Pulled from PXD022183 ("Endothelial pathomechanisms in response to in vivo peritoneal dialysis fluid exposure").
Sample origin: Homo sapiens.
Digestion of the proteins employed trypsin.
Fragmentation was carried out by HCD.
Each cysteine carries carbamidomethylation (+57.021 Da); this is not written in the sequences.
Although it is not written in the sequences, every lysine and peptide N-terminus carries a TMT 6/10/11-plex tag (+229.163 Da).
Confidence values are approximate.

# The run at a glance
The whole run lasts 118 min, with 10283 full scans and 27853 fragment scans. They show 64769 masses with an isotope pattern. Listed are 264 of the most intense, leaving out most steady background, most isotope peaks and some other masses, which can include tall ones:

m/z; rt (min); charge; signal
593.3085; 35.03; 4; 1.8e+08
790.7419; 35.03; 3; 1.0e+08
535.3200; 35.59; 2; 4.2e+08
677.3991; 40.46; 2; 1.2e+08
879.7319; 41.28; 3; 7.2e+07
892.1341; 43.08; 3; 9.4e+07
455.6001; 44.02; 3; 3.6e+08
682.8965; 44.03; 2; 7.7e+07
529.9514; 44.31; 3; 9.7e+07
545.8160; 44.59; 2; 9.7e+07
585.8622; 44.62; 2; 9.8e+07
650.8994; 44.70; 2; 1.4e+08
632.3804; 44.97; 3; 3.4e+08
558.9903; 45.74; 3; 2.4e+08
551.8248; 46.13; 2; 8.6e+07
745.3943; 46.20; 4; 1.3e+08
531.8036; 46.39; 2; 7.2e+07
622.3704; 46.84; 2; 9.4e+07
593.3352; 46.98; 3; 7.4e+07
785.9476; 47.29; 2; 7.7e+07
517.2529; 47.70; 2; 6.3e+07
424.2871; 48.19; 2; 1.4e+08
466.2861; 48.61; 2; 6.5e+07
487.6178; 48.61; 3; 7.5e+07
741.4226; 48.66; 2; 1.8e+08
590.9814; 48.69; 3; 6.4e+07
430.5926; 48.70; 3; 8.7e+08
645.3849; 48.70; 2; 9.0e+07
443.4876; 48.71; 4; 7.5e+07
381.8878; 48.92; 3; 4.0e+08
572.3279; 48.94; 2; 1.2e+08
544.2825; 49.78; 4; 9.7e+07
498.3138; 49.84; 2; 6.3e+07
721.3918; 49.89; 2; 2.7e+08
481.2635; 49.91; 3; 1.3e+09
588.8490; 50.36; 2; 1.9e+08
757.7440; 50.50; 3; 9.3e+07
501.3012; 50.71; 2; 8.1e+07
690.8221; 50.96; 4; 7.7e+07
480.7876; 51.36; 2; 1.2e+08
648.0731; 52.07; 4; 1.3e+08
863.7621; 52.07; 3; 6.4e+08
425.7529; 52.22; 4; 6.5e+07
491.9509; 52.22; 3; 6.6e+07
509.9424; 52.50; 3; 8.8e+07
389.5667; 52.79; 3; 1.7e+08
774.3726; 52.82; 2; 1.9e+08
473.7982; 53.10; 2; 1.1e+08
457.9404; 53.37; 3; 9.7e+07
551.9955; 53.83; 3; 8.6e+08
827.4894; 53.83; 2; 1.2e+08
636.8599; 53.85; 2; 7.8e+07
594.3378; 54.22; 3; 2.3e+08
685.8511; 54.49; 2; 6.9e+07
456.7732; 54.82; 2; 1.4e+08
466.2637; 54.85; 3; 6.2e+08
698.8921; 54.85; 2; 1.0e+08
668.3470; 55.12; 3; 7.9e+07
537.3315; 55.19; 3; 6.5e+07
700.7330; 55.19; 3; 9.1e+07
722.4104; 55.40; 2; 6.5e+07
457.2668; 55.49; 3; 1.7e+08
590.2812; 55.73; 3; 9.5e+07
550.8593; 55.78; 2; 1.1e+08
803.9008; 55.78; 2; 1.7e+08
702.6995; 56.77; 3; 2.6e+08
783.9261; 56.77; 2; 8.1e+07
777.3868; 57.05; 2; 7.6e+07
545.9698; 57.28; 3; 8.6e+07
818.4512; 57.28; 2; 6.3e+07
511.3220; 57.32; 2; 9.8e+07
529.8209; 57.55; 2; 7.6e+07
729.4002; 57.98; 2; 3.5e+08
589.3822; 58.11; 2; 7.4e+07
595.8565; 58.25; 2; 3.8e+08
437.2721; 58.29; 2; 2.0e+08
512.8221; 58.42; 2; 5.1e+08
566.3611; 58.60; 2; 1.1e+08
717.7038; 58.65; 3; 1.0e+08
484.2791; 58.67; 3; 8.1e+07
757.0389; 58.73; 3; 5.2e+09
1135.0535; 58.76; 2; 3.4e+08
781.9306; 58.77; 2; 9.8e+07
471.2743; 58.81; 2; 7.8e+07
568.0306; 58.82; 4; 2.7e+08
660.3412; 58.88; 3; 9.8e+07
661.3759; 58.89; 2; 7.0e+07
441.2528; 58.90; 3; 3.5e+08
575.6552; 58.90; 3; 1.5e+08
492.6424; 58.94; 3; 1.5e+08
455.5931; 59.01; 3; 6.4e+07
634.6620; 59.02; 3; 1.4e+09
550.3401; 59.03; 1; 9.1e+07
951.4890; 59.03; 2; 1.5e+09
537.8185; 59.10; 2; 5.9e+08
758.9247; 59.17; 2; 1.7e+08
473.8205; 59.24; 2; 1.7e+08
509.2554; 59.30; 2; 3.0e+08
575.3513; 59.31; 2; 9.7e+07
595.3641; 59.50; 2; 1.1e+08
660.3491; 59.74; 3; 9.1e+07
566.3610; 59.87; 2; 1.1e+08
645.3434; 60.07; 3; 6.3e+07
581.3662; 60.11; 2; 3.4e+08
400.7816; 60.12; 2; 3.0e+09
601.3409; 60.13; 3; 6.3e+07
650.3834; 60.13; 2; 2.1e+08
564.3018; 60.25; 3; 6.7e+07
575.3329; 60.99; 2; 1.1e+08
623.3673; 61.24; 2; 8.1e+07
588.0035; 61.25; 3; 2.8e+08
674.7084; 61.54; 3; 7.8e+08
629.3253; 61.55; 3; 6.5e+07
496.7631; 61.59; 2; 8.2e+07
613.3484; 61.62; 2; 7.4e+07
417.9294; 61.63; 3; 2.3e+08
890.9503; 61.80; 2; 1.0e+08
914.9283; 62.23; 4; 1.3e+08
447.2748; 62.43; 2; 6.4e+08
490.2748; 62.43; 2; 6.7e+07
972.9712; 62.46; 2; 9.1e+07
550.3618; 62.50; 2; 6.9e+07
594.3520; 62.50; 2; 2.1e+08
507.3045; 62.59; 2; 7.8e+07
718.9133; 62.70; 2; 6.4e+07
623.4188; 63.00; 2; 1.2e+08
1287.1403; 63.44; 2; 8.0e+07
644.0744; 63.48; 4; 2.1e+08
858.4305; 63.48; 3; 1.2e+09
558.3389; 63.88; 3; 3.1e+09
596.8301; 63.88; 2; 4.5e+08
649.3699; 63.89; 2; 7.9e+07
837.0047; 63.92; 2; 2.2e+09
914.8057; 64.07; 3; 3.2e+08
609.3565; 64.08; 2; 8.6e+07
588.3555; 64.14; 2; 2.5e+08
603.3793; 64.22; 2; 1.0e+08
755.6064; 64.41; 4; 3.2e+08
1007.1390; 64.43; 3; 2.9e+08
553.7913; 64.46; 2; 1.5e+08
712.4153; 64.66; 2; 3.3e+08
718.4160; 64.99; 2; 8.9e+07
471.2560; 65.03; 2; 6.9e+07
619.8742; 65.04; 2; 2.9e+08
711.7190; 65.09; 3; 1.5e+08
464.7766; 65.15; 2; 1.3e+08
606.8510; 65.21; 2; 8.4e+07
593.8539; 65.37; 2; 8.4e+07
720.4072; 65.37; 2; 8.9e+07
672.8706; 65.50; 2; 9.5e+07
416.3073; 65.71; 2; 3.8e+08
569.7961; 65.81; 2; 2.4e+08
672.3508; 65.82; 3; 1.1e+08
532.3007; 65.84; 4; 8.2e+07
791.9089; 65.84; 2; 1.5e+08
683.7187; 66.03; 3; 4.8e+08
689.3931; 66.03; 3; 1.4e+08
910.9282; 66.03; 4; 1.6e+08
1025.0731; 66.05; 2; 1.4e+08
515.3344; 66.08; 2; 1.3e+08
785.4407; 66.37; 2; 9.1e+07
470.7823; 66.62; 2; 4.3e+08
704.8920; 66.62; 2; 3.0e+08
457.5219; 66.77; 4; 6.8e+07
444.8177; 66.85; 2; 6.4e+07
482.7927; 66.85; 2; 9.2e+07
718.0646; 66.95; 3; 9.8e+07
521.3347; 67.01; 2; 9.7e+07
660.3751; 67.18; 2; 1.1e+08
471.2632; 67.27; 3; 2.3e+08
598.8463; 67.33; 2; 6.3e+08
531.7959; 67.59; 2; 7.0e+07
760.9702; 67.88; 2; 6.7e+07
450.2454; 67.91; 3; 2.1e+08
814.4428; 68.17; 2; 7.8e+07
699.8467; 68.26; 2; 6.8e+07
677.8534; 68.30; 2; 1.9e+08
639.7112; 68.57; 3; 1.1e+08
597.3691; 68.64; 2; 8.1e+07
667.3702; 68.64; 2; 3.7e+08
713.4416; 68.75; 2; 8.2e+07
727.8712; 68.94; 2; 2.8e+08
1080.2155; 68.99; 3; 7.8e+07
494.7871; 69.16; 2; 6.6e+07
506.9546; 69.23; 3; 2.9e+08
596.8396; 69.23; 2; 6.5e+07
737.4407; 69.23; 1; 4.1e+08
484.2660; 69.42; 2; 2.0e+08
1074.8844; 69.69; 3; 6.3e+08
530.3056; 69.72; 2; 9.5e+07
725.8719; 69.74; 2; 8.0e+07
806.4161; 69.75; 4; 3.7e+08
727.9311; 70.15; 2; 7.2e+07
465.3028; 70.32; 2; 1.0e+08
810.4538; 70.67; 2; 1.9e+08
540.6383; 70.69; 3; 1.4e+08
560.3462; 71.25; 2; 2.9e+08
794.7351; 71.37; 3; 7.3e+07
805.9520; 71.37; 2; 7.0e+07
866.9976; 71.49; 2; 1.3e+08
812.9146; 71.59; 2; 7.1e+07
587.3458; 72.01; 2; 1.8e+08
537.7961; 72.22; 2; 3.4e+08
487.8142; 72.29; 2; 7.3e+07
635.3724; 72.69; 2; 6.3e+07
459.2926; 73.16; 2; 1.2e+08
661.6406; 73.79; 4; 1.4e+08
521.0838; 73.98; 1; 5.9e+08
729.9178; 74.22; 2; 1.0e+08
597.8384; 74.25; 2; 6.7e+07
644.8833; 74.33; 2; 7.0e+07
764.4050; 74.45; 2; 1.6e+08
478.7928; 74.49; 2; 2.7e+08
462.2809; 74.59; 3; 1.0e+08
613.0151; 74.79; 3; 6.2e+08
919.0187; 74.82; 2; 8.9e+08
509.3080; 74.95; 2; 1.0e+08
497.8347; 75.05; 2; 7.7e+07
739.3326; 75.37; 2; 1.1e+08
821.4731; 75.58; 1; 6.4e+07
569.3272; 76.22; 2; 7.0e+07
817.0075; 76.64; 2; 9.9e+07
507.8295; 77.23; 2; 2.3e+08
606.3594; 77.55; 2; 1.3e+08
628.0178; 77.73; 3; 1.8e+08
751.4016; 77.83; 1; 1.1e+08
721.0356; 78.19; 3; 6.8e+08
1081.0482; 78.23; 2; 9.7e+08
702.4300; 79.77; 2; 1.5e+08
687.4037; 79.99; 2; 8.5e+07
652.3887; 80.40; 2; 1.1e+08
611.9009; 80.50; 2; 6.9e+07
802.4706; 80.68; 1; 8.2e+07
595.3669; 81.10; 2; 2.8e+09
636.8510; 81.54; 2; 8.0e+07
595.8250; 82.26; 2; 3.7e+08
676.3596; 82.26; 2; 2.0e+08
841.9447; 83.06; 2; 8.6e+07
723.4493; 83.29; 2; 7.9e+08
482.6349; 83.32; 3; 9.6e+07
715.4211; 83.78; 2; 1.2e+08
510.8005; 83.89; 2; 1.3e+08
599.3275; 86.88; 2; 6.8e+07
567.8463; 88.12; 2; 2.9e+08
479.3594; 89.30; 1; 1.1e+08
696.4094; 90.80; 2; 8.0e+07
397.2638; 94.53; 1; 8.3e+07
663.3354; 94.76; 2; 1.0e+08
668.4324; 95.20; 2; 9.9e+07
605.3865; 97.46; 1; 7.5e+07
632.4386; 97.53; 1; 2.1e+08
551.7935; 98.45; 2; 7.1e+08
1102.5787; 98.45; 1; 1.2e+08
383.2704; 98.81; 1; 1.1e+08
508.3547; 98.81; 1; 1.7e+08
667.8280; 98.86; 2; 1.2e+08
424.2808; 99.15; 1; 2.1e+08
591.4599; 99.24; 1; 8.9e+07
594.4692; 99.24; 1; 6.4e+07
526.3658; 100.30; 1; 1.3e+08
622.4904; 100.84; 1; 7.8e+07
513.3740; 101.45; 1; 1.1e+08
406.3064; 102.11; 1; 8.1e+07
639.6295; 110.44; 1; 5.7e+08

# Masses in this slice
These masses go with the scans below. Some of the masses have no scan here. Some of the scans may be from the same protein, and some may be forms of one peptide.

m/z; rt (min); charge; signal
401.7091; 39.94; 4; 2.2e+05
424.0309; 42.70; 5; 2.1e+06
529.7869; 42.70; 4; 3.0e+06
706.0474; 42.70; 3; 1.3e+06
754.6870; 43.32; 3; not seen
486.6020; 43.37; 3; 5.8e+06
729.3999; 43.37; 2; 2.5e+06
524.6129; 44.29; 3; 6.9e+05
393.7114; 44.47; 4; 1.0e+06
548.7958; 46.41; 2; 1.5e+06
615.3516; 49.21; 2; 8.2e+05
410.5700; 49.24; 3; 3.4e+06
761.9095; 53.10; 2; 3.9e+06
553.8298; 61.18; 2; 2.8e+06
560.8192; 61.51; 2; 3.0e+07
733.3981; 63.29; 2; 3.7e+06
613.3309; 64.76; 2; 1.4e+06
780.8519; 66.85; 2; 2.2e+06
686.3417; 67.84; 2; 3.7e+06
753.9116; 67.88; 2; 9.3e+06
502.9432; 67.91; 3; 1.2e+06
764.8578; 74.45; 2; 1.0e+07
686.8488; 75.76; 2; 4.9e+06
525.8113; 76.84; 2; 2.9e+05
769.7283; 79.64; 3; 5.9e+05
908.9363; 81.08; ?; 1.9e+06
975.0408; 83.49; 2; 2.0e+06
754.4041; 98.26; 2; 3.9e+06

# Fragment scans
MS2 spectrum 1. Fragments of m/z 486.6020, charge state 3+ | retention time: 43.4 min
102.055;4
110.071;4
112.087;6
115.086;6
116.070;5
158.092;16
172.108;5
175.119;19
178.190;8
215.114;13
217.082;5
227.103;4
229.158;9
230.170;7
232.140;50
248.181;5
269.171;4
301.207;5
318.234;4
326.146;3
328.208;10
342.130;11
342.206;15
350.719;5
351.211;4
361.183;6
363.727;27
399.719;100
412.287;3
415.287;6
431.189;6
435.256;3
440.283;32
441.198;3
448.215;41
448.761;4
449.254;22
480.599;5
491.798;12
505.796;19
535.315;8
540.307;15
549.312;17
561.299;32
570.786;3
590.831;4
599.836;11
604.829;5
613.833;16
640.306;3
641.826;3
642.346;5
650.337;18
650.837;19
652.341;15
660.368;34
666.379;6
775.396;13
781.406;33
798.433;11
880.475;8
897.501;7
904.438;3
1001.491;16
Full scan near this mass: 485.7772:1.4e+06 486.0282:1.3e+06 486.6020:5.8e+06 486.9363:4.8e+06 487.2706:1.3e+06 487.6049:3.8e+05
Assignments: 175.119 = y_1 +R, 232.140 = y_2 +G, 361.183 = y_3 +E, 448.215 = y_4 +S, 561.299 = y_5 +I, 660.368 = y_6 +V, 775.396 = y_7 +D, 904.438 = y_8 +E, 1001.491 = y_9 +P, 301.207 = b_1 +A, 229.158 = b_2^2 +R, 342.206 = b_4^2 +PE, 798.433 = b_5 +D, 399.719 = b_5^2, 897.501 = b_6 +V, 449.254 = b_6^2, 505.796 = b_7^2 +I, 549.312 = b_8^2 +S, 613.833 = b_9^2 +E, 642.346 = b_10^2 +G, 158.092 = y_1-NH3, 215.114 = y_2-NH3, 431.189 = y_4-NH3, 570.786 = y_10-NH3^2, 440.283 = b_2-NH3, 269.171 = b_3-NH3^2, 666.379 = b_4-NH3, 781.406 = b_5-NH3, 880.475 = b_6-NH3, 540.307 = b_8-H2O^2, 604.829 = b_9-H2O^2, 480.599 = prec-H2O^3, 217.082 = internal SE, 227.103 = internal PE, 342.130 = internal PED, 441.198 = internal PEDV, 102.055 = imm(E), 112.087 = imm(R-NH3), 230.170 = intact tag
Proposed sequence: ARPEDVISEGR
Confidence in the match: 99%

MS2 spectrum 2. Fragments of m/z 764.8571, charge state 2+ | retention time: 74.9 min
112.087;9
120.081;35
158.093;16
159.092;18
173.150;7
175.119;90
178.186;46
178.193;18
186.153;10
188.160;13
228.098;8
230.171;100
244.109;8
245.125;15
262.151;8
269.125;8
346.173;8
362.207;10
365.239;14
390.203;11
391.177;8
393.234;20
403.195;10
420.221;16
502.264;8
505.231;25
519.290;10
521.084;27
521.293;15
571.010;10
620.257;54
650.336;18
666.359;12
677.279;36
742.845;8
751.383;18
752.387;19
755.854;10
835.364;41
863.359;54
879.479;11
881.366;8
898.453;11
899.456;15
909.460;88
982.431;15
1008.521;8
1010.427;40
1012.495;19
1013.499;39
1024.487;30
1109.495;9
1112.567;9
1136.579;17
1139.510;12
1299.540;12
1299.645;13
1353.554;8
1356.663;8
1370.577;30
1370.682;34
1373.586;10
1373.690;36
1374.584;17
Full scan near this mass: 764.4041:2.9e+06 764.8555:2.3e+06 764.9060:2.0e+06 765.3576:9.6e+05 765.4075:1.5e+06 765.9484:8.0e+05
Assignments: 175.119 = y_1 +R, 262.151 = y_2 +S, 420.221 = y_4 +GT, 519.290 = y_5 +V, 666.359 = y_6 +F, 909.460 = y_8 +GW, 1024.487 = y_9 +D, 1139.510 = y_10 +D, 390.203 = b_1 +C, 505.231 = b_2 +D, 620.257 = b_3 +D, 677.279 = b_4 +G, 863.359 = b_5 +W, 1010.427 = b_6 +F, 1109.495 = b_7 +V, 158.093 = y_1-NH3, 245.125 = y_2-NH3, 346.173 = y_3-NH3, 403.195 = y_4-NH3, 502.264 = y_5-NH3, 362.207 = a_1, 835.364 = a_5, 982.431 = a_6, 755.854 = prec-H2O^2, 244.109 = internal GW, 391.177 = internal GWF, 112.087 = imm(R-NH3), 120.081 = imm(F), 159.092 = imm(W), 230.171 = intact tag
Proposed sequence: CDDGWFVGTSR
Confidence in the match: 99%
Probably mixed in: YQETFNVIER/2 at m/z 764.40, with 521.293 = b_2, 650.336 = b_3, 751.383 = b_4, 898.453 = b_5, 1012.495 = b_6

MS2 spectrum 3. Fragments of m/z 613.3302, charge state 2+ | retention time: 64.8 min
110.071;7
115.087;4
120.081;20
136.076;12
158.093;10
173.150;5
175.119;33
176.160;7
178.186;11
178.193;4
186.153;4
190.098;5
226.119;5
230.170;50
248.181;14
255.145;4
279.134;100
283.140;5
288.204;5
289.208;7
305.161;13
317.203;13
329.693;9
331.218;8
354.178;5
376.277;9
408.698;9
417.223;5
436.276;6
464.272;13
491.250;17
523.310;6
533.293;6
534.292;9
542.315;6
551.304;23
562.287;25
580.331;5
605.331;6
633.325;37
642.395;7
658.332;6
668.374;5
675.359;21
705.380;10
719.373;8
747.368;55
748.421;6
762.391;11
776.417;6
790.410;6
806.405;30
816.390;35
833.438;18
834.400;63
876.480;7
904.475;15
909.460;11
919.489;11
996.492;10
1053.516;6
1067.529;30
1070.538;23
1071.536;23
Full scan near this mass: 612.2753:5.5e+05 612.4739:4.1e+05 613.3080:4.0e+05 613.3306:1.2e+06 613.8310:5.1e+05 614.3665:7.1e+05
Assignments: 175.119 = y_1 +R, 675.359 = y_7, 762.391 = y_8 +S, 909.460 = y_9 +F, 317.203 = b_1 +S, 464.272 = b_2 +F, 551.304 = b_3 +S, 705.380 = b_5 +PG, 776.417 = b_6 +A, 833.438 = b_7 +G, 904.475 = b_8 +A, 158.093 = y_1-NH3, 305.161 = y_2-NH3, 658.332 = y_7-NH3, 533.293 = b_3-H2O, 289.208 = a_1, 436.276 = a_2, 523.310 = a_3, 748.421 = a_6, 876.480 = a_8, 226.119 = internal PGA, 283.140 = internal PGAG, 354.178 = internal PGAGA, 120.081 = imm(F), 230.170 = intact tag
Proposed sequence: SFSPGAGAFR
Confidence in the match: 99%

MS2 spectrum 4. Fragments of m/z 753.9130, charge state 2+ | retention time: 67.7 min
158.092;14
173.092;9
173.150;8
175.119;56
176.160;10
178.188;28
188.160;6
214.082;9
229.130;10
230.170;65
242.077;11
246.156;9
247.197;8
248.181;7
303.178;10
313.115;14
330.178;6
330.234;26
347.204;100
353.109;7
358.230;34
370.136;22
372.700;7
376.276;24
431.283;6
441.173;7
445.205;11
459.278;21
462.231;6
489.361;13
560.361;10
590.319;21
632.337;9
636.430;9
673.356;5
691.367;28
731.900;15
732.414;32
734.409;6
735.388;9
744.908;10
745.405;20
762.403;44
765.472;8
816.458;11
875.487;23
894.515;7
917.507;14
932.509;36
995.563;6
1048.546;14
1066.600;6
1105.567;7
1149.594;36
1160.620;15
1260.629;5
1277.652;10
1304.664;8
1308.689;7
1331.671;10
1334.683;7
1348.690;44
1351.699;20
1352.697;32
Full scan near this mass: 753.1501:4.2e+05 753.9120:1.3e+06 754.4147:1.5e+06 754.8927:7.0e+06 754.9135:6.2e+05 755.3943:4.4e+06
Assignments: 175.119 = y_1 +R, 246.156 = y_2 +A, 347.204 = y_3 +T, 462.231 = y_4 +D, 632.337 = y_6 +GI, 816.458 = y_8 +AL, 917.507 = y_9 +T, 1048.546 = y_10 +M, 1149.594 = y_11 +T, 358.230 = b_1 +Q, 459.278 = b_2 +T, 590.319 = b_3 +M, 691.367 = b_4 +T, 762.403 = b_5 +A, 875.487 = b_6 +L, 932.509 = b_7 +G, 1160.620 = b_9 +ID, 158.092 = y_1-NH3, 229.130 = y_2-NH3, 330.178 = y_3-NH3, 445.205 = y_4-NH3, 673.356 = b_4-H2O, 330.234 = a_1, 431.283 = a_2, 734.409 = a_5, 744.908 = prec-H2O^2, 745.405 = prec-NH3^2, 173.092 = internal TA, 230.170 = intact tag
Proposed sequence: QTMTALGIDTAR
Confidence in the match: 99%

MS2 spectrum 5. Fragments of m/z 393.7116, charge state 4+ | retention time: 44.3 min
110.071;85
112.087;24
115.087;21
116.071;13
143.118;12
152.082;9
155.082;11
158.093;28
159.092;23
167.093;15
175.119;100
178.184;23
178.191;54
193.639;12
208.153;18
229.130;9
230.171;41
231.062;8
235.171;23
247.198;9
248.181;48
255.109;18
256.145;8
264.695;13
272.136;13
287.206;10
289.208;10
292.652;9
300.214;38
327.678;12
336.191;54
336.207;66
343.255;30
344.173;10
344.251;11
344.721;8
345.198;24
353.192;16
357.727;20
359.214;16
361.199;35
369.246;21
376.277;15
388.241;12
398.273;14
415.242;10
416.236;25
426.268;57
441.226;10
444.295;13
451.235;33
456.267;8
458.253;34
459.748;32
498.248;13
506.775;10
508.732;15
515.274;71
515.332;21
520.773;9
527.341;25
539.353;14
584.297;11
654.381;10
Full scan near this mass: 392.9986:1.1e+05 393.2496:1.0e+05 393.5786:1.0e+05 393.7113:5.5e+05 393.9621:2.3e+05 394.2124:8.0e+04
Assignments: 175.119 = y_1 +R, 361.199 = y_2 +W, 458.253 = y_3 +P, 515.274 = y_4 +G, 336.191 = y_5^2 +R, 508.732 = y_8^2 +DDD, 193.639 = b_1^2 +R, 336.207 = b_4^2 +GLD, 451.235 = b_6^2 +DD, 353.192 = b_7^3 +R, 158.093 = y_1-NH3, 344.173 = y_2-NH3, 441.226 = y_3-NH3, 498.248 = y_4-NH3, 327.678 = y_5-NH3^2, 426.268 = b_2-NH3, 539.353 = b_3-NH3, 654.381 = b_4-NH3, 520.773 = b_7-NH3^2, 155.082 = internal GP, 231.062 = internal DD, 272.136 = internal DR, 112.087 = imm(R-NH3), 159.092 = imm(W), 230.171 = intact tag
Proposed sequence: RGLDDDRGPWR
Confidence in the match: 99%

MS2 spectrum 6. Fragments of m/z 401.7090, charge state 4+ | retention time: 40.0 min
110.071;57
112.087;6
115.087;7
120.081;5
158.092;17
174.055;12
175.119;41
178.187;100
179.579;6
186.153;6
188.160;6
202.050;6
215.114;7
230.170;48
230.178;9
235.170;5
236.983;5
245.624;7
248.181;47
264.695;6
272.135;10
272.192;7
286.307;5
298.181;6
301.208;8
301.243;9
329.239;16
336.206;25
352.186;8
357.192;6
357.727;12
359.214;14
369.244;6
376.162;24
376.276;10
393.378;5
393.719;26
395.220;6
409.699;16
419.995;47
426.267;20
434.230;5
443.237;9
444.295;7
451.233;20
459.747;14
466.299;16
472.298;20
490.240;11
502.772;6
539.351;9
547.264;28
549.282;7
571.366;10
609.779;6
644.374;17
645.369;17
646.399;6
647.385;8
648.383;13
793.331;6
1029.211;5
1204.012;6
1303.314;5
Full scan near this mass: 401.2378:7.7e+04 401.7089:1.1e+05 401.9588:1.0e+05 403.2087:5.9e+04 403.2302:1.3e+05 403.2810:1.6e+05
Compared with scan 5, this peptide measures about 31.99 Da heavier. The peaks in common include scan 5's b_4^2, b_6^2 and y_1. Shifted by that mass, divided by the ion's charge: that scan's y_3 to 490.240, y_4 to 547.264, y_5^2 to 352.186.
Assignments: 175.119 = y_1 +R, 490.240 = y_3 +PW[Dioxidation], 245.624 = y_3^2, 547.264 = y_4 +G, 352.186 = y_5^2 +R, 409.699 = y_6^2 +D, 609.779 = y_10^2, 336.206 = b_4^2, 393.719 = b_5^2 +D, 451.233 = b_6^2 +D, 158.092 = y_1-NH3, 376.162 = y_2-NH3, 426.267 = b_2-NH3, 539.351 = b_3-NH3, 549.282 = b_8-NH3^2, 112.087 = imm(R-NH3), 230.170 = intact tag
Proposed sequence: RGLDDDRGPW[Dioxidation]R
Confidence in the match: 90%

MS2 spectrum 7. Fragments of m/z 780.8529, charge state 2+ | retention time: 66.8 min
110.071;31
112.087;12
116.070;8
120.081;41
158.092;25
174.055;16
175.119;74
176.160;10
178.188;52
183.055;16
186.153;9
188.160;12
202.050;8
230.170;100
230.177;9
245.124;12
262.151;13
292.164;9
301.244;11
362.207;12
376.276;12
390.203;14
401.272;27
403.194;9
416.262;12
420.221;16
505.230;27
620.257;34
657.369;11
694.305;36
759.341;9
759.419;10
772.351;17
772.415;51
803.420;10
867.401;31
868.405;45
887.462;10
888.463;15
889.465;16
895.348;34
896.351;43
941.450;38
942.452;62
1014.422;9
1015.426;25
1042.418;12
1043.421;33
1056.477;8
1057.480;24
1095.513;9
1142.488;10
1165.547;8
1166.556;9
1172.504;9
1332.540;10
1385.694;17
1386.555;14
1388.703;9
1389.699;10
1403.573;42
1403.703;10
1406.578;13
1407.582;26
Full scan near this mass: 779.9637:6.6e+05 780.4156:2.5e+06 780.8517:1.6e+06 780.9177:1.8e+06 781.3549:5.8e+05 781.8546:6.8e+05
Relative to scan 2, the neutral mass is about 31.99 Da heavier. The peaks in common include scan 2's b_1, b_2, b_3, y_1, y_2 and y_4. Moved by the same mass: that scan's b_5 to 895.348, b_6 to 1042.418, y_8 to 941.450, y_9 to 1056.477.
Assignments: 175.119 = y_1 +R, 262.151 = y_2 +S, 420.221 = y_4 +GT, 941.450 = y_8, 1056.477 = y_9 +D, 390.203 = b_1 +C, 505.230 = b_2 +D, 620.257 = b_3 +D, 895.348 = b_5 +GW[Dioxidation], 1042.418 = b_6 +F, 158.092 = y_1-NH3, 245.124 = y_2-NH3, 403.194 = y_4-NH3, 867.401 = y_7-NH3, 362.207 = a_1, 1014.422 = a_6, 112.087 = imm(R-NH3), 120.081 = imm(F), 230.170 = intact tag
Proposed sequence: CDDGW[Dioxidation]FVGTSR
Confidence in the match: 90%

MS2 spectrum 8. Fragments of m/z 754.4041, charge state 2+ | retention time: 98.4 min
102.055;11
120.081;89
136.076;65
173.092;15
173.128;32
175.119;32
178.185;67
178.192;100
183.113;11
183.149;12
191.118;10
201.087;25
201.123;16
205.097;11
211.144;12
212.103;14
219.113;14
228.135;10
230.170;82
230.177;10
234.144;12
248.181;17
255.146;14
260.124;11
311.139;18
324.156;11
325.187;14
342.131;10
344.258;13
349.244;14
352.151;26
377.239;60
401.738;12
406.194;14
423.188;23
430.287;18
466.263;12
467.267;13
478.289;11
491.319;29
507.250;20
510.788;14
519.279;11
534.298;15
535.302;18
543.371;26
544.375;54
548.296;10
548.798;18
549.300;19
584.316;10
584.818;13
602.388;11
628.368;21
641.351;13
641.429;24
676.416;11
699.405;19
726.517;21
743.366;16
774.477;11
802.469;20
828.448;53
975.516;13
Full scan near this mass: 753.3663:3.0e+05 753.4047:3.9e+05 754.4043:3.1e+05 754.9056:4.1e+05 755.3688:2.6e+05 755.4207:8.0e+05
Assignments: none made
Proposed sequence: unidentified

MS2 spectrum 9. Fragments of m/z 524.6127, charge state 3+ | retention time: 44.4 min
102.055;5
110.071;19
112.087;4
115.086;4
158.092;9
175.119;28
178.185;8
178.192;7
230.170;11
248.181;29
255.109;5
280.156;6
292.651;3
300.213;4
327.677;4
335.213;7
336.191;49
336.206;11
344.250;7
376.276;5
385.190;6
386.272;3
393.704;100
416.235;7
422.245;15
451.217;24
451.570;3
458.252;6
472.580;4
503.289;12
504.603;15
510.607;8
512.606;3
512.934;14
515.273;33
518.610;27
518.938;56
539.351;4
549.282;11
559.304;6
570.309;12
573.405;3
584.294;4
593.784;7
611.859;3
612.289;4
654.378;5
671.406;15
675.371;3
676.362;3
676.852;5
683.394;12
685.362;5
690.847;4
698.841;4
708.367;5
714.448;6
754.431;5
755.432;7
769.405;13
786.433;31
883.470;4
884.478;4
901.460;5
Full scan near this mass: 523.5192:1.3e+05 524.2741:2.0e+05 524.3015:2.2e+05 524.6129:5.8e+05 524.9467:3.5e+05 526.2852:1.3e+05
The same neutral mass as scan 5, at another charge and at about the same time. Recurring here: scan 5's b_4^2, y_1, y_3, y_4 and y_5^2.
Assignments: 175.119 = y_1 +R, 458.252 = y_3 +PW, 515.273 = y_4 +G, 336.191 = y_5^2 +R, 393.704 = y_6^2 +D, 451.217 = y_7^2 +D, 593.784 = y_10^2 +GLD, 386.272 = b_1 +R, 671.406 = b_4 +GLD, 336.206 = b_4^2, 786.433 = b_5 +D, 901.460 = b_6 +D, 158.092 = y_1-NH3, 327.677 = y_5-NH3^2, 385.190 = y_6-NH3^2, 539.351 = b_3-NH3, 654.378 = b_4-NH3, 769.405 = b_5-NH3, 549.282 = b_8-NH3^2, 690.847 = b_10-NH3^2, 518.610 = prec-H2O^3, 518.938 = prec-NH3^3, 112.087 = imm(R-NH3), 230.170 = intact tag
Proposed sequence: RGLDDDRGPWR
Confidence in the match: 99%

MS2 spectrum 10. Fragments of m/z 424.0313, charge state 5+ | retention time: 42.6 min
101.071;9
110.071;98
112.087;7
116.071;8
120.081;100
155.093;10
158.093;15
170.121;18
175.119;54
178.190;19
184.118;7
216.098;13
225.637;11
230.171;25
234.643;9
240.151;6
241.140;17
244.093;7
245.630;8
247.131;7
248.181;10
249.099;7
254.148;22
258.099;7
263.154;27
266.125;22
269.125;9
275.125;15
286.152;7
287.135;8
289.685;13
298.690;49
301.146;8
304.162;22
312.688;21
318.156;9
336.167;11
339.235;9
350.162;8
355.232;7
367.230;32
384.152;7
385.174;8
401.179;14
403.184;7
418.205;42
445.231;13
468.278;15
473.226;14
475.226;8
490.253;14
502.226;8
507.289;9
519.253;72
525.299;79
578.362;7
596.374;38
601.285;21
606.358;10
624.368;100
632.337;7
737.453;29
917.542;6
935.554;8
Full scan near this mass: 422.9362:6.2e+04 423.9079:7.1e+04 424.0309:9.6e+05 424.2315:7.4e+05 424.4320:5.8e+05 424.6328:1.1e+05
Assignments: 175.119 = y_1 +R, 304.162 = y_2 +E, 418.205 = y_3 +N, 519.253 = y_4 +T, 632.337 = y_5 +I, 367.230 = b_1 +H, 184.118 = b_1^2, 468.278 = b_2 +T, 234.643 = b_2^2, 525.299 = b_3 +G, 263.154 = b_3^2, 624.368 = b_4 +V, 312.688 = b_4^2, 737.453 = b_5 +I, 935.554 = b_7 +PT, 158.093 = y_1-NH3, 286.152 = y_2-H2O, 287.135 = y_2-NH3, 401.179 = y_3-NH3, 502.226 = y_4-NH3, 445.231 = y_7-H2O^2, 225.637 = b_2-H2O^2, 507.289 = b_3-H2O, 254.148 = b_3-H2O^2, 606.358 = b_4-H2O, 917.542 = b_7-H2O, 339.235 = a_1, 596.374 = a_4, 216.098 = internal TN, 244.093 = internal NE, 247.131 = internal HH-CO, 266.125 = internal HQ, 275.125 = internal HH, 318.156 = internal PTH-H2O, 336.167 = internal PTH, 403.184 = internal HHQ, 473.226 = internal PTHH, 601.285 = internal PTHHQ, 101.071 = imm(Q), 110.071 = imm(H), 112.087 = imm(R-NH3), 120.081 = imm(F), 230.171 = intact tag
Proposed sequence: HTGVIPTHHQFITNER
Confidence in the match: 99%

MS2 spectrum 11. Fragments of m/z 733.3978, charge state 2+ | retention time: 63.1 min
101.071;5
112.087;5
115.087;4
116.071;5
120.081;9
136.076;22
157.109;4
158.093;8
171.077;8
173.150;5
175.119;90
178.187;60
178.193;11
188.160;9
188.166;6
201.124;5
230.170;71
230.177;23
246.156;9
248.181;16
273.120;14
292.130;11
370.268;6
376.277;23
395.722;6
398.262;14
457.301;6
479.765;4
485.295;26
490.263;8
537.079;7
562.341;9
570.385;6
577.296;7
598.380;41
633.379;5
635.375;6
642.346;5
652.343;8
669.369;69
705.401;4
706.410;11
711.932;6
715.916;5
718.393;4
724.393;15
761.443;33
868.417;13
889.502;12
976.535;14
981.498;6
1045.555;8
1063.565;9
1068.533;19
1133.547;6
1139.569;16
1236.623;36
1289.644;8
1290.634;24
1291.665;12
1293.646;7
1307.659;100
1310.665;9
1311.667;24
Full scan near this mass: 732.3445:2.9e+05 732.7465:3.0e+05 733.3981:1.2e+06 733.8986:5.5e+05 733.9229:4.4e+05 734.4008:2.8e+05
Assignments: 175.119 = y_1 +R, 490.263 = y_4 +SID, 577.296 = y_5 +S, 868.417 = y_7 +YQ, 981.498 = y_8 +L, 1068.533 = y_9 +S, 1139.569 = y_10 +A, 398.262 = b_2 +PA, 485.295 = b_3 +S, 598.380 = b_4 +L, 761.443 = b_5 +Y, 889.502 = b_6 +Q, 976.535 = b_7 +S, 1063.565 = b_8 +S, 1291.665 = b_10 +ID, 157.109 = y_1-H2O, 158.093 = y_1-NH3, 273.120 = y_2-NH3, 1045.555 = b_8-H2O, 370.268 = a_2, 457.301 = a_3, 570.385 = a_4, 724.393 = prec-H2O^2, 101.071 = imm(Q), 112.087 = imm(R-NH3), 136.076 = imm(Y), 230.170 = intact tag
Proposed sequence: PASLYQSSIDR
Confidence in the match: 99%

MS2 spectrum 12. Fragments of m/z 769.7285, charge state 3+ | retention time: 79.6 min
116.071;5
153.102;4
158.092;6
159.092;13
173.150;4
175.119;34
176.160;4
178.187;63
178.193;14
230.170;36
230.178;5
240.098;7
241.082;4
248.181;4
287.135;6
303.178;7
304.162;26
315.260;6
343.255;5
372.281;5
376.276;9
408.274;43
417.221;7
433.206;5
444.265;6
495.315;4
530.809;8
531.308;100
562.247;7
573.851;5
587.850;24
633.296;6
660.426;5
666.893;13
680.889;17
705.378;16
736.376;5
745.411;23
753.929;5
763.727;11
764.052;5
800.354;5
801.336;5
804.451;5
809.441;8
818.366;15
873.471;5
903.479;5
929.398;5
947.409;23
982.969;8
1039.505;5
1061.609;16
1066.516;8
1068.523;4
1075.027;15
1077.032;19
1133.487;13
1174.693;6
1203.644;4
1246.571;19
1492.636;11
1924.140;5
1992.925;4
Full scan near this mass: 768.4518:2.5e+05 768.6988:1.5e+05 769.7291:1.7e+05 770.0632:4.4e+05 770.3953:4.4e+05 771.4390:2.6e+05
Assignments: 175.119 = y_1 +R, 304.162 = y_2 +E, 433.206 = y_3 +E, 562.247 = y_4 +E, 818.366 = y_6 +QQ, 947.409 = y_7 +E, 1133.487 = y_8 +W, 1246.571 = y_9 +L, 1492.636 = y_11 +MD, 982.969 = y_13^2 +KD, 343.255 = b_1 +I, 408.274 = b_3^2 +KD, 1061.609 = b_5 +MD, 531.308 = b_5^2, 1174.693 = b_6 +L, 587.850 = b_6^2, 680.889 = b_7^2 +W, 745.411 = b_8^2 +E, 809.441 = b_9^2 +Q, 873.471 = b_10^2 +Q, 158.092 = y_1-NH3, 287.135 = y_2-NH3, 800.354 = y_6-H2O, 801.336 = y_6-NH3, 929.398 = y_7-H2O, 315.260 = a_1, 763.727 = prec-H2O^3, 764.052 = prec-NH3^3, 159.092 = imm(W), 230.170 = intact tag
Proposed sequence: IKDMDLWEQQEEER
Confidence in the match: 99%

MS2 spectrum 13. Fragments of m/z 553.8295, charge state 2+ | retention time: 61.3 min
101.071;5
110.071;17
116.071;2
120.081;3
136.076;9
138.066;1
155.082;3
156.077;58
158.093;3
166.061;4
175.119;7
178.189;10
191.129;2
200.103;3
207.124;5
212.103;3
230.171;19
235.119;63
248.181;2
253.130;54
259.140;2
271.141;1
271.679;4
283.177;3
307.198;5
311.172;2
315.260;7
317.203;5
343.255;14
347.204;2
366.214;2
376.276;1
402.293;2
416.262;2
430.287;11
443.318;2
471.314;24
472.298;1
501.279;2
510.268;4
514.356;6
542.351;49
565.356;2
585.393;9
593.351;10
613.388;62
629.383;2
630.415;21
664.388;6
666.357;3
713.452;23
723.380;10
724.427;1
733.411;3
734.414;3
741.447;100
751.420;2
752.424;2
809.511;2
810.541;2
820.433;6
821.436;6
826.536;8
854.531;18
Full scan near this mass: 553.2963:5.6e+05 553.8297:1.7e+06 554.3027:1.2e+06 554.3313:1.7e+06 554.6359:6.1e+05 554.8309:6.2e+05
Assignments: 156.077 = y_1 +H, 253.130 = y_2 +P, 366.214 = y_3 +L, 343.255 = b_1 +L, 471.314 = b_2 +Q, 542.351 = b_3 +A, 613.388 = b_4 +A, 741.447 = b_5 +Q, 854.531 = b_6 +L, 138.066 = y_1-H2O, 235.119 = y_2-H2O, 724.427 = b_5-NH3, 315.260 = a_1, 443.318 = a_2, 514.356 = a_3, 585.393 = a_4, 713.452 = a_5, 826.536 = a_6, 200.103 = internal QA, 271.141 = internal QAA, 101.071 = imm(Q), 110.071 = imm(H), 230.171 = intact tag
Proposed sequence: LQAAQLPH
Confidence in the match: 99%

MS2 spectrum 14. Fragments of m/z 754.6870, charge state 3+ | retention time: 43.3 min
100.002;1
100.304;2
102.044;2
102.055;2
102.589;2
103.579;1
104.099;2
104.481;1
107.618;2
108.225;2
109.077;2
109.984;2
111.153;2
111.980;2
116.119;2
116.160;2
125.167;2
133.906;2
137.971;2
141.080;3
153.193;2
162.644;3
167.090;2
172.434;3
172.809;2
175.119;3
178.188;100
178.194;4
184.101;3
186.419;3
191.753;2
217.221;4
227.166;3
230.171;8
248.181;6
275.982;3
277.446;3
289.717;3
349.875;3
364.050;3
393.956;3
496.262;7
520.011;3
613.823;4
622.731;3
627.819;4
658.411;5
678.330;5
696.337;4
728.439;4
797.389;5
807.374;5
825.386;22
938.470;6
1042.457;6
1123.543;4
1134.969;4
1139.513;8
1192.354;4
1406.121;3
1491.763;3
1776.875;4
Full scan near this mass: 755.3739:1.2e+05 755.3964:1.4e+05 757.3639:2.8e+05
Assignments: 175.119 = y_1 +R, 496.262 = y_4 +SHP, 1042.457 = y_9, 1139.513 = y_10 +P, 696.337 = b_4, 825.386 = b_5 +E, 938.470 = b_6 +L, 1123.543 = b_8 +NA, 678.330 = b_4-H2O, 807.374 = b_5-H2O, 797.389 = a_5, 102.055 = imm(E), 230.171 = intact tag
Proposed sequence: EYSSELNAPSQESDSHPR
Confidence in the match: 90%

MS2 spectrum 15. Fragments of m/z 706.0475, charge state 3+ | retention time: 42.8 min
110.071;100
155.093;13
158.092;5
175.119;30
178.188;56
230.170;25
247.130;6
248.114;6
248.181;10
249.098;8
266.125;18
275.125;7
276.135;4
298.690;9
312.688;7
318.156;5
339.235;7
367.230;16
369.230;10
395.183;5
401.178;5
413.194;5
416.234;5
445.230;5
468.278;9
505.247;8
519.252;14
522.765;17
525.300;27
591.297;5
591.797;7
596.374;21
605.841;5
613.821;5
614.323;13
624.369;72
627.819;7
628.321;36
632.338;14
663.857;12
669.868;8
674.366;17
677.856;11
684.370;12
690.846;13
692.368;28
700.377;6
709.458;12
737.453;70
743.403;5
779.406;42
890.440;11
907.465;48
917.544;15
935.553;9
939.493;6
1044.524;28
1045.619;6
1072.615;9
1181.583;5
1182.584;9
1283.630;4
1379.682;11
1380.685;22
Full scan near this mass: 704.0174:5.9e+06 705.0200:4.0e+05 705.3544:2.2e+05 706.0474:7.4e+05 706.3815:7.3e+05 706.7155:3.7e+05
Same neutral mass as scan 10, at another charge and at about the same time. Shared peaks include scan 10's b_3, b_4, b_4^2, b_5, b_7, y_1, y_4 and y_5.
Assignments: 175.119 = y_1 +R, 519.252 = y_4 +TNE, 632.338 = y_5 +I, 779.406 = y_6 +F, 907.465 = y_7 +Q, 1044.524 = y_8 +H, 522.765 = y_8^2, 1181.583 = y_9 +H, 591.297 = y_9^2, 1379.682 = y_11 +PT, 367.230 = b_1 +H, 468.278 = b_2 +T, 525.300 = b_3 +G, 624.369 = b_4 +V, 312.688 = b_4^2, 737.453 = b_5 +I, 369.230 = b_5^2, 935.553 = b_7 +PT, 1072.615 = b_8 +H, 158.092 = y_1-NH3, 401.178 = y_3-NH3, 614.323 = y_5-H2O, 890.440 = y_7-NH3, 445.230 = y_7-H2O^2, 917.544 = b_7-H2O, 339.235 = a_1, 596.374 = a_4, 709.458 = a_5, 700.377 = prec-NH3^3, 247.130 = internal HH-CO, 266.125 = internal HQ, 275.125 = internal HH, 276.135 = internal QF, 413.194 = internal HQF, 110.071 = imm(H), 230.170 = intact tag, 591.797 = y_9^2+i
Proposed sequence: HTGVIPTHHQFITNER
Confidence in the match: 99%

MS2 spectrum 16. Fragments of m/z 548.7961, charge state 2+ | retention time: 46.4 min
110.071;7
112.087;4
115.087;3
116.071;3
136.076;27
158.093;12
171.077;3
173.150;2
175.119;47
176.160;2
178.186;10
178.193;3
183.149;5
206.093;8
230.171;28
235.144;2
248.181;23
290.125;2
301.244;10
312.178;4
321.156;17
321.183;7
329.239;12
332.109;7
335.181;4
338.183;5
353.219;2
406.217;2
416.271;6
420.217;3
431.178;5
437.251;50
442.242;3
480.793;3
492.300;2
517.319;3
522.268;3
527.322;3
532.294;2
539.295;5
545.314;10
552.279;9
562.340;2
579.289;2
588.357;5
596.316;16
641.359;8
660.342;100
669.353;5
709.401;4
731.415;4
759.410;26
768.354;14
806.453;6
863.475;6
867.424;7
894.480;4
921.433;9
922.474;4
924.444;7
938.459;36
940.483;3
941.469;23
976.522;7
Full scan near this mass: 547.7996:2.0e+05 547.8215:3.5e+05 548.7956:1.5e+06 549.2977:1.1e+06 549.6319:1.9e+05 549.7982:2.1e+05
Assignments: 175.119 = y_1 +R, 338.183 = y_2 +Y, 437.251 = y_3 +V, 552.279 = y_4 +D, 768.354 = y_6 +SE, 329.239 = b_1 +V, 416.271 = b_2 +S, 545.314 = b_3 +E, 660.342 = b_4 +D, 759.410 = b_5 +V, 922.474 = b_6 +Y, 158.093 = y_1-NH3, 321.156 = y_2-NH3, 301.244 = a_1, 517.319 = a_3, 731.415 = a_5, 894.480 = a_6, 332.109 = internal SED, 431.178 = internal SEDV, 112.087 = imm(R-NH3), 136.076 = imm(Y), 230.171 = intact tag
Proposed sequence: VSEDVYR
Confidence in the match: 99%

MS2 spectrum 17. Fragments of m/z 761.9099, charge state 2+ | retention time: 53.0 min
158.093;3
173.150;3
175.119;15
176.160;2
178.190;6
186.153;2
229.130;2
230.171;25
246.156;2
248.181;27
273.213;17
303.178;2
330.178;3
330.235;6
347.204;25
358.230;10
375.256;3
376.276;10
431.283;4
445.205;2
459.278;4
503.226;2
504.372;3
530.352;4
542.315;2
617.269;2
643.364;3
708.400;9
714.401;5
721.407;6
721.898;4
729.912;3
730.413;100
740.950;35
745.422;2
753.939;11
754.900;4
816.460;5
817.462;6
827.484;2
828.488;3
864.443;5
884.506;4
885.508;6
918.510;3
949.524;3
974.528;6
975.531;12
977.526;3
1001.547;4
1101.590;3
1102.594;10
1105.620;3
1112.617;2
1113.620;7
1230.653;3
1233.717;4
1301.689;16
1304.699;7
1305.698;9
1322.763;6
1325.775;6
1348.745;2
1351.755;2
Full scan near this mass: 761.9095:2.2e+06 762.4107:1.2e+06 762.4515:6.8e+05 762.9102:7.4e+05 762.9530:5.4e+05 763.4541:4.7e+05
Relative to scan 4, this peptide measures about 15.99 Da heavier. The peaks in common include that scan's b_1, b_2, y_1, y_2, y_3 and y_8.
Assignments: 175.119 = y_1 +R, 246.156 = y_2 +A, 347.204 = y_3 +T, 745.422 = y_7, 816.460 = y_8 +A, 358.230 = b_1 +Q, 459.278 = b_2 +T, 158.093 = y_1-NH3, 229.130 = y_2-NH3, 330.178 = y_3-NH3, 445.205 = y_4-NH3, 1101.590 = y_11-CH4SO, 542.315 = b_3-CH4SO, 643.364 = b_4-CH4SO, 714.401 = b_5-CH4SO, 827.484 = b_6-CH4SO, 884.506 = b_7-CH4SO, 1112.617 = b_9-CH4SO, 330.235 = a_1, 431.283 = a_2, 729.912 = prec-CH4SO^2, 230.171 = intact tag
Proposed sequence: QTM[Oxidation]TALGIDTAR
Confidence in the match: 99%

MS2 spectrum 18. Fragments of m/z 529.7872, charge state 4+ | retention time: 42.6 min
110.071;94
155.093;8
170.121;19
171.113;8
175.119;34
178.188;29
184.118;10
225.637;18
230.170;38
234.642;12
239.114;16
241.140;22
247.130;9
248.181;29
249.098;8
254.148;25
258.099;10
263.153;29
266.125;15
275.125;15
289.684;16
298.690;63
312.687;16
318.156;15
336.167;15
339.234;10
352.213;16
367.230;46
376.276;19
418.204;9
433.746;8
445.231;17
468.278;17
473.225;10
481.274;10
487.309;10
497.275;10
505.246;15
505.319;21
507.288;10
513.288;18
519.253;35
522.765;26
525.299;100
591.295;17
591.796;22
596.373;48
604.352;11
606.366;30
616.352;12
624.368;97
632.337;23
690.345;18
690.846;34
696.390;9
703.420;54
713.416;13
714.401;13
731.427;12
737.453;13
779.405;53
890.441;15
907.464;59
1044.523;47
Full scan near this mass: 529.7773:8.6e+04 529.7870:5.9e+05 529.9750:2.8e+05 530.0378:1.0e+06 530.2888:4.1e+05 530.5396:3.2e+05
The same neutral mass as scan 10, at another charge and at about the same time. Recurring here: scan 10's b_3^2, b_4, b_4^2, b_5, y_1, y_3, y_4 and y_5.
Assignments: 175.119 = y_1 +R, 418.204 = y_3 +NE, 519.253 = y_4 +T, 632.337 = y_5 +I, 779.405 = y_6 +F, 907.464 = y_7 +Q, 1044.523 = y_8 +H, 522.765 = y_8^2, 591.295 = y_9^2 +H, 690.345 = y_11^2 +PT, 367.230 = b_1 +H, 184.118 = b_1^2, 468.278 = b_2 +T, 234.642 = b_2^2, 525.299 = b_3 +G, 263.153 = b_3^2, 624.368 = b_4 +V, 312.687 = b_4^2, 737.453 = b_5 +I, 890.441 = y_7-NH3, 445.231 = y_7-H2O^2, 225.637 = b_2-H2O^2, 507.288 = b_3-H2O, 254.148 = b_3-H2O^2, 339.234 = a_1, 596.373 = a_4, 239.114 = internal TH, 247.130 = internal HH-CO, 266.125 = internal HQ, 275.125 = internal HH, 318.156 = internal PTH-H2O, 336.167 = internal PTH, 473.225 = internal PTHH, 110.071 = imm(H), 230.170 = intact tag, 591.796 = y_9^2+i
Proposed sequence: HTGVIPTHHQFITNER
Confidence in the match: 99%

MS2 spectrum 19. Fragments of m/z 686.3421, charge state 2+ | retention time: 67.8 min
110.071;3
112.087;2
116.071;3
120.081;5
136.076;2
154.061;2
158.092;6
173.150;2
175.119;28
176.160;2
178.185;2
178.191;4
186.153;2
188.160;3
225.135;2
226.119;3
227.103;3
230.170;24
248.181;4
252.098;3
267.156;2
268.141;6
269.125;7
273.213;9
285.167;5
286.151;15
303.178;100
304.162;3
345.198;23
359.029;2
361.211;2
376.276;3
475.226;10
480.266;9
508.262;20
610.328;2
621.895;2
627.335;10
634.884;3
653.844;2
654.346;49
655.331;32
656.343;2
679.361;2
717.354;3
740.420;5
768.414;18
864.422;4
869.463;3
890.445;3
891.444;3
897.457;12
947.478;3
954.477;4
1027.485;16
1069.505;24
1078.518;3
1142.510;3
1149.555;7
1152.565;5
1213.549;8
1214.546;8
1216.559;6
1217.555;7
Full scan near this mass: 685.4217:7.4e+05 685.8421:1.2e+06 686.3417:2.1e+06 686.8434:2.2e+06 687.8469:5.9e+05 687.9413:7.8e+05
Assignments: 175.119 = y_1 +R, 303.178 = y_2 +Q, 475.226 = y_4 +GD, 717.354 = y_6 +LE, 864.422 = y_7 +F, 1027.485 = y_8 +Y, 345.198 = b_1 +D, 508.262 = b_2 +Y, 655.331 = b_3 +F, 768.414 = b_4 +L, 897.457 = b_5 +E, 954.477 = b_6 +G, 1069.505 = b_7 +D, 158.092 = y_1-NH3, 285.167 = y_2-H2O, 286.151 = y_2-NH3, 480.266 = a_2, 627.335 = a_3, 740.420 = a_4, 869.463 = a_5, 112.087 = imm(R-NH3), 120.081 = imm(F), 136.076 = imm(Y), 230.170 = intact tag
Proposed sequence: DYFLEGDQR
Confidence in the match: 99%

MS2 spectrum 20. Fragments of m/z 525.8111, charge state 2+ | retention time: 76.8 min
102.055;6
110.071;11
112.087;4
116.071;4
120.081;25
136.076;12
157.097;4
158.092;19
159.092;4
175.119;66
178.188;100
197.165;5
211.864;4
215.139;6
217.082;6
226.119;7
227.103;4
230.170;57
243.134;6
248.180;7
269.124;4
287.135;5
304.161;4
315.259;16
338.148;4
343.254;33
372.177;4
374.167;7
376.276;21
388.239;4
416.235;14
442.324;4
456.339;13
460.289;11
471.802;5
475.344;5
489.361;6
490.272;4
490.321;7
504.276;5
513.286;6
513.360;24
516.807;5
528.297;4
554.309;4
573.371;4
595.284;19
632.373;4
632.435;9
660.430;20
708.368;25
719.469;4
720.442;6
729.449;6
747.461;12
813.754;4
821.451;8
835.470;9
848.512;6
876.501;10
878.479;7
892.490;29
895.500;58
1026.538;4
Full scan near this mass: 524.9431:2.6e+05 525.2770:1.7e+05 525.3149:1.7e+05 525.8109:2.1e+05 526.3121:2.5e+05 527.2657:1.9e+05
Assignments: 175.119 = y_1 +R, 304.161 = y_2 +E, 595.284 = y_5 +GFS, 708.368 = y_6 +I, 343.254 = b_1 +L, 456.339 = b_2 +I, 513.360 = b_3 +G, 660.430 = b_4 +F, 747.461 = b_5 +S, 876.501 = b_6 +E, 158.092 = y_1-NH3, 287.135 = y_2-NH3, 374.167 = y_3-NH3, 729.449 = b_5-H2O, 315.259 = a_1, 632.435 = a_4, 719.469 = a_5, 848.512 = a_6, 516.807 = prec-H2O^2, 102.055 = imm(E), 112.087 = imm(R-NH3), 120.081 = imm(F), 230.170 = intact tag
Proposed sequence: LIGFSER
Confidence in the match: 95%

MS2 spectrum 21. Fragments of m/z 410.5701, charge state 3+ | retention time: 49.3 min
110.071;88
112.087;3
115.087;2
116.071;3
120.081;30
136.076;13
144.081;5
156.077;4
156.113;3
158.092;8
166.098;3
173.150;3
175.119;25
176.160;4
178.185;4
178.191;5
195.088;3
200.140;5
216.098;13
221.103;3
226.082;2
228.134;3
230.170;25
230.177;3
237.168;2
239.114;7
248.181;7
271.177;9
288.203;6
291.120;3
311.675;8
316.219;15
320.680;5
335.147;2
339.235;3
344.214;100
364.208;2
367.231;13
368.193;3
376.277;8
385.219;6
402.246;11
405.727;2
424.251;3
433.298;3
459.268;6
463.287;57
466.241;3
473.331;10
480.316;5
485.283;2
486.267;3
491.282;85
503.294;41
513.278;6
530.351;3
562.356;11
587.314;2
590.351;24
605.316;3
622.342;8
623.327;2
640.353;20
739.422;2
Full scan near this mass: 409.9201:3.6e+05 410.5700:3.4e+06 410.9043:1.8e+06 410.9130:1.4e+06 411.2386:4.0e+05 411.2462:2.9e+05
Assignments: 175.119 = y_1 +R, 288.203 = y_2 +L, 402.246 = y_3 +N, 503.294 = y_4 +T, 640.353 = y_5 +H, 320.680 = y_5^2, 739.422 = y_6 +V, 344.214 = b_1 +N, 491.282 = b_2 +F, 590.351 = b_3 +V, 364.208 = b_4^2 +H, 158.092 = y_1-NH3, 271.177 = y_2-NH3, 385.219 = y_3-NH3, 485.283 = y_4-H2O, 486.267 = y_4-NH3, 622.342 = y_5-H2O, 623.327 = y_5-NH3, 311.675 = y_5-H2O^2, 405.727 = b_5-H2O^2, 316.219 = a_1, 463.287 = a_2, 562.356 = a_3, 200.140 = internal NL-CO, 216.098 = internal TN, 221.103 = internal HT-H2O, 228.134 = internal NL, 239.114 = internal HT, 466.241 = internal HTNL, 110.071 = imm(H), 112.087 = imm(R-NH3), 120.081 = imm(F), 230.170 = intact tag
Proposed sequence: NFVHTNLR
Confidence in the match: 99%

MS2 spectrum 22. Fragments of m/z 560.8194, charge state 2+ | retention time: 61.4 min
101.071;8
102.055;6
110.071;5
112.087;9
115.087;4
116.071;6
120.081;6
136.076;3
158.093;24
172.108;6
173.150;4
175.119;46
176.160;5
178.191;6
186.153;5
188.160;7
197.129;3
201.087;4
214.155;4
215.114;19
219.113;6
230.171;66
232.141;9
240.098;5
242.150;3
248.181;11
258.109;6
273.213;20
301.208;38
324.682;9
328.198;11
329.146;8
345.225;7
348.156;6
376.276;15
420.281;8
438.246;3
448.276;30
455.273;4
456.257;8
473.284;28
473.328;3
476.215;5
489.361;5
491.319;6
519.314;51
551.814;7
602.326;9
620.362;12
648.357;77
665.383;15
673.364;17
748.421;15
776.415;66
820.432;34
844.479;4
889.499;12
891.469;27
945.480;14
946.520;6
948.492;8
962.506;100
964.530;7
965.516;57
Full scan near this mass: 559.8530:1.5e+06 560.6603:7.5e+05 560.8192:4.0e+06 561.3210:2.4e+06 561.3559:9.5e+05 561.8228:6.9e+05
Assignments: 175.119 = y_1 +R, 232.141 = y_2 +G, 345.225 = y_3 +L, 473.284 = y_4 +Q, 602.326 = y_5 +E, 673.364 = y_6 +A, 820.432 = y_7 +F, 301.208 = b_1 +A, 448.276 = b_2 +F, 519.314 = b_3 +A, 648.357 = b_4 +E, 776.415 = b_5 +Q, 889.499 = b_6 +L, 946.520 = b_7 +G, 158.093 = y_1-NH3, 215.114 = y_2-NH3, 328.198 = y_3-NH3, 455.273 = y_4-H2O, 456.257 = y_4-NH3, 273.213 = a_1, 420.281 = a_2, 491.319 = a_3, 620.362 = a_4, 748.421 = a_5, 551.814 = prec-H2O^2, 201.087 = internal AE, 214.155 = internal QL-CO, 219.113 = internal FA, 240.098 = internal EQ-H2O, 242.150 = internal QL, 258.109 = internal EQ, 329.146 = internal AEQ, 348.156 = internal FAE, 476.215 = internal FAEQ, 101.071 = imm(Q), 102.055 = imm(E), 112.087 = imm(R-NH3), 120.081 = imm(F), 230.171 = intact tag
Proposed sequence: AFAEQLGR
Confidence in the match: 99%

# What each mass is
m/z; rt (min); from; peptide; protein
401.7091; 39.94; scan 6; RGLDDDRGPW[Dioxidation]R; EIF3A
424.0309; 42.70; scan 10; HTGVIPTHHQFITNER; SORBS1
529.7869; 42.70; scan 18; HTGVIPTHHQFITNER; SORBS1
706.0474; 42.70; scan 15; HTGVIPTHHQFITNER; SORBS1
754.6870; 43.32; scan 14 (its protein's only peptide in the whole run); EYSSELNAPSQESDSHPR; RBM25 (rests on one peptide)
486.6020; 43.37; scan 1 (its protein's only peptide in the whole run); ARPEDVISEGR; MPST (rests on one peptide)
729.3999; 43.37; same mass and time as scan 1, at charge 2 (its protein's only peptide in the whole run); ARPEDVISEGR; MPST (rests on one peptide)
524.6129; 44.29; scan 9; RGLDDDRGPWR; EIF3A
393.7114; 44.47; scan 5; RGLDDDRGPWR; EIF3A
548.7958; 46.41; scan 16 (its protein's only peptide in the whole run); VSEDVYR; CRAT (rests on one peptide)
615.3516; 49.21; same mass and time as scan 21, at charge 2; NFVHTNLR; RPL4
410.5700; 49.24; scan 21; NFVHTNLR; RPL4
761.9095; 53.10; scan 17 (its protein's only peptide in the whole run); QTM[Oxidation]TALGIDTAR; ITGA1 (rests on one peptide)
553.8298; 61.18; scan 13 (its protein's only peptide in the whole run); LQAAQLPH; CD68 (rests on one peptide)
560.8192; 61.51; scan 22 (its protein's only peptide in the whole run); AFAEQLGR; LDHD (rests on one peptide)
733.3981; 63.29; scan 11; PASLYQSSIDR; SORBS2
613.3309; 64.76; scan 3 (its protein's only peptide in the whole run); SFSPGAGAFR; DNAJB2 (rests on one peptide)
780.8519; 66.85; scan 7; CDDGW[Dioxidation]FVGTSR; SORBS1 (or a close relative)
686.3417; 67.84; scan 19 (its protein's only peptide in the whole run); DYFLEGDQR; VPS33B (rests on one peptide)
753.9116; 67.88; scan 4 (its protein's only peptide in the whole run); QTMTALGIDTAR; ITGA1 (rests on one peptide)
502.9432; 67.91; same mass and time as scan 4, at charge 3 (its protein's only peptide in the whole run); QTMTALGIDTAR; ITGA1 (rests on one peptide)
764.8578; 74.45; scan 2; CDDGWFVGTSR; SORBS1 (or a close relative)
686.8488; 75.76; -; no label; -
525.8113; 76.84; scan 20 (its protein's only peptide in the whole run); LIGFSER; ACAD10 (rests on one peptide)
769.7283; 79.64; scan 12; IKDMDLWEQQEEER; EIF3A
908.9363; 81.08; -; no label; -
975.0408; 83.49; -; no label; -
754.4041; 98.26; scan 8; no label; -

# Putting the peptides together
- Scans 2, 7, 10, 15 and 18: 2 peptides of Sorbin and SH3 domain-containing protein 1 (SORBS1, Q9BX66). These scans cover residues 761-776 and 1264-1274 of its 1292 residues. 1 of the peptides could also come from a close relative.
- Scans 5, 6, 9 and 12: 2 peptides of Eukaryotic translation initiation factor 3 subunit A (EIF3A, Q14152). These scans cover residues 719-732 and 1111-1121 of its 1382 residues.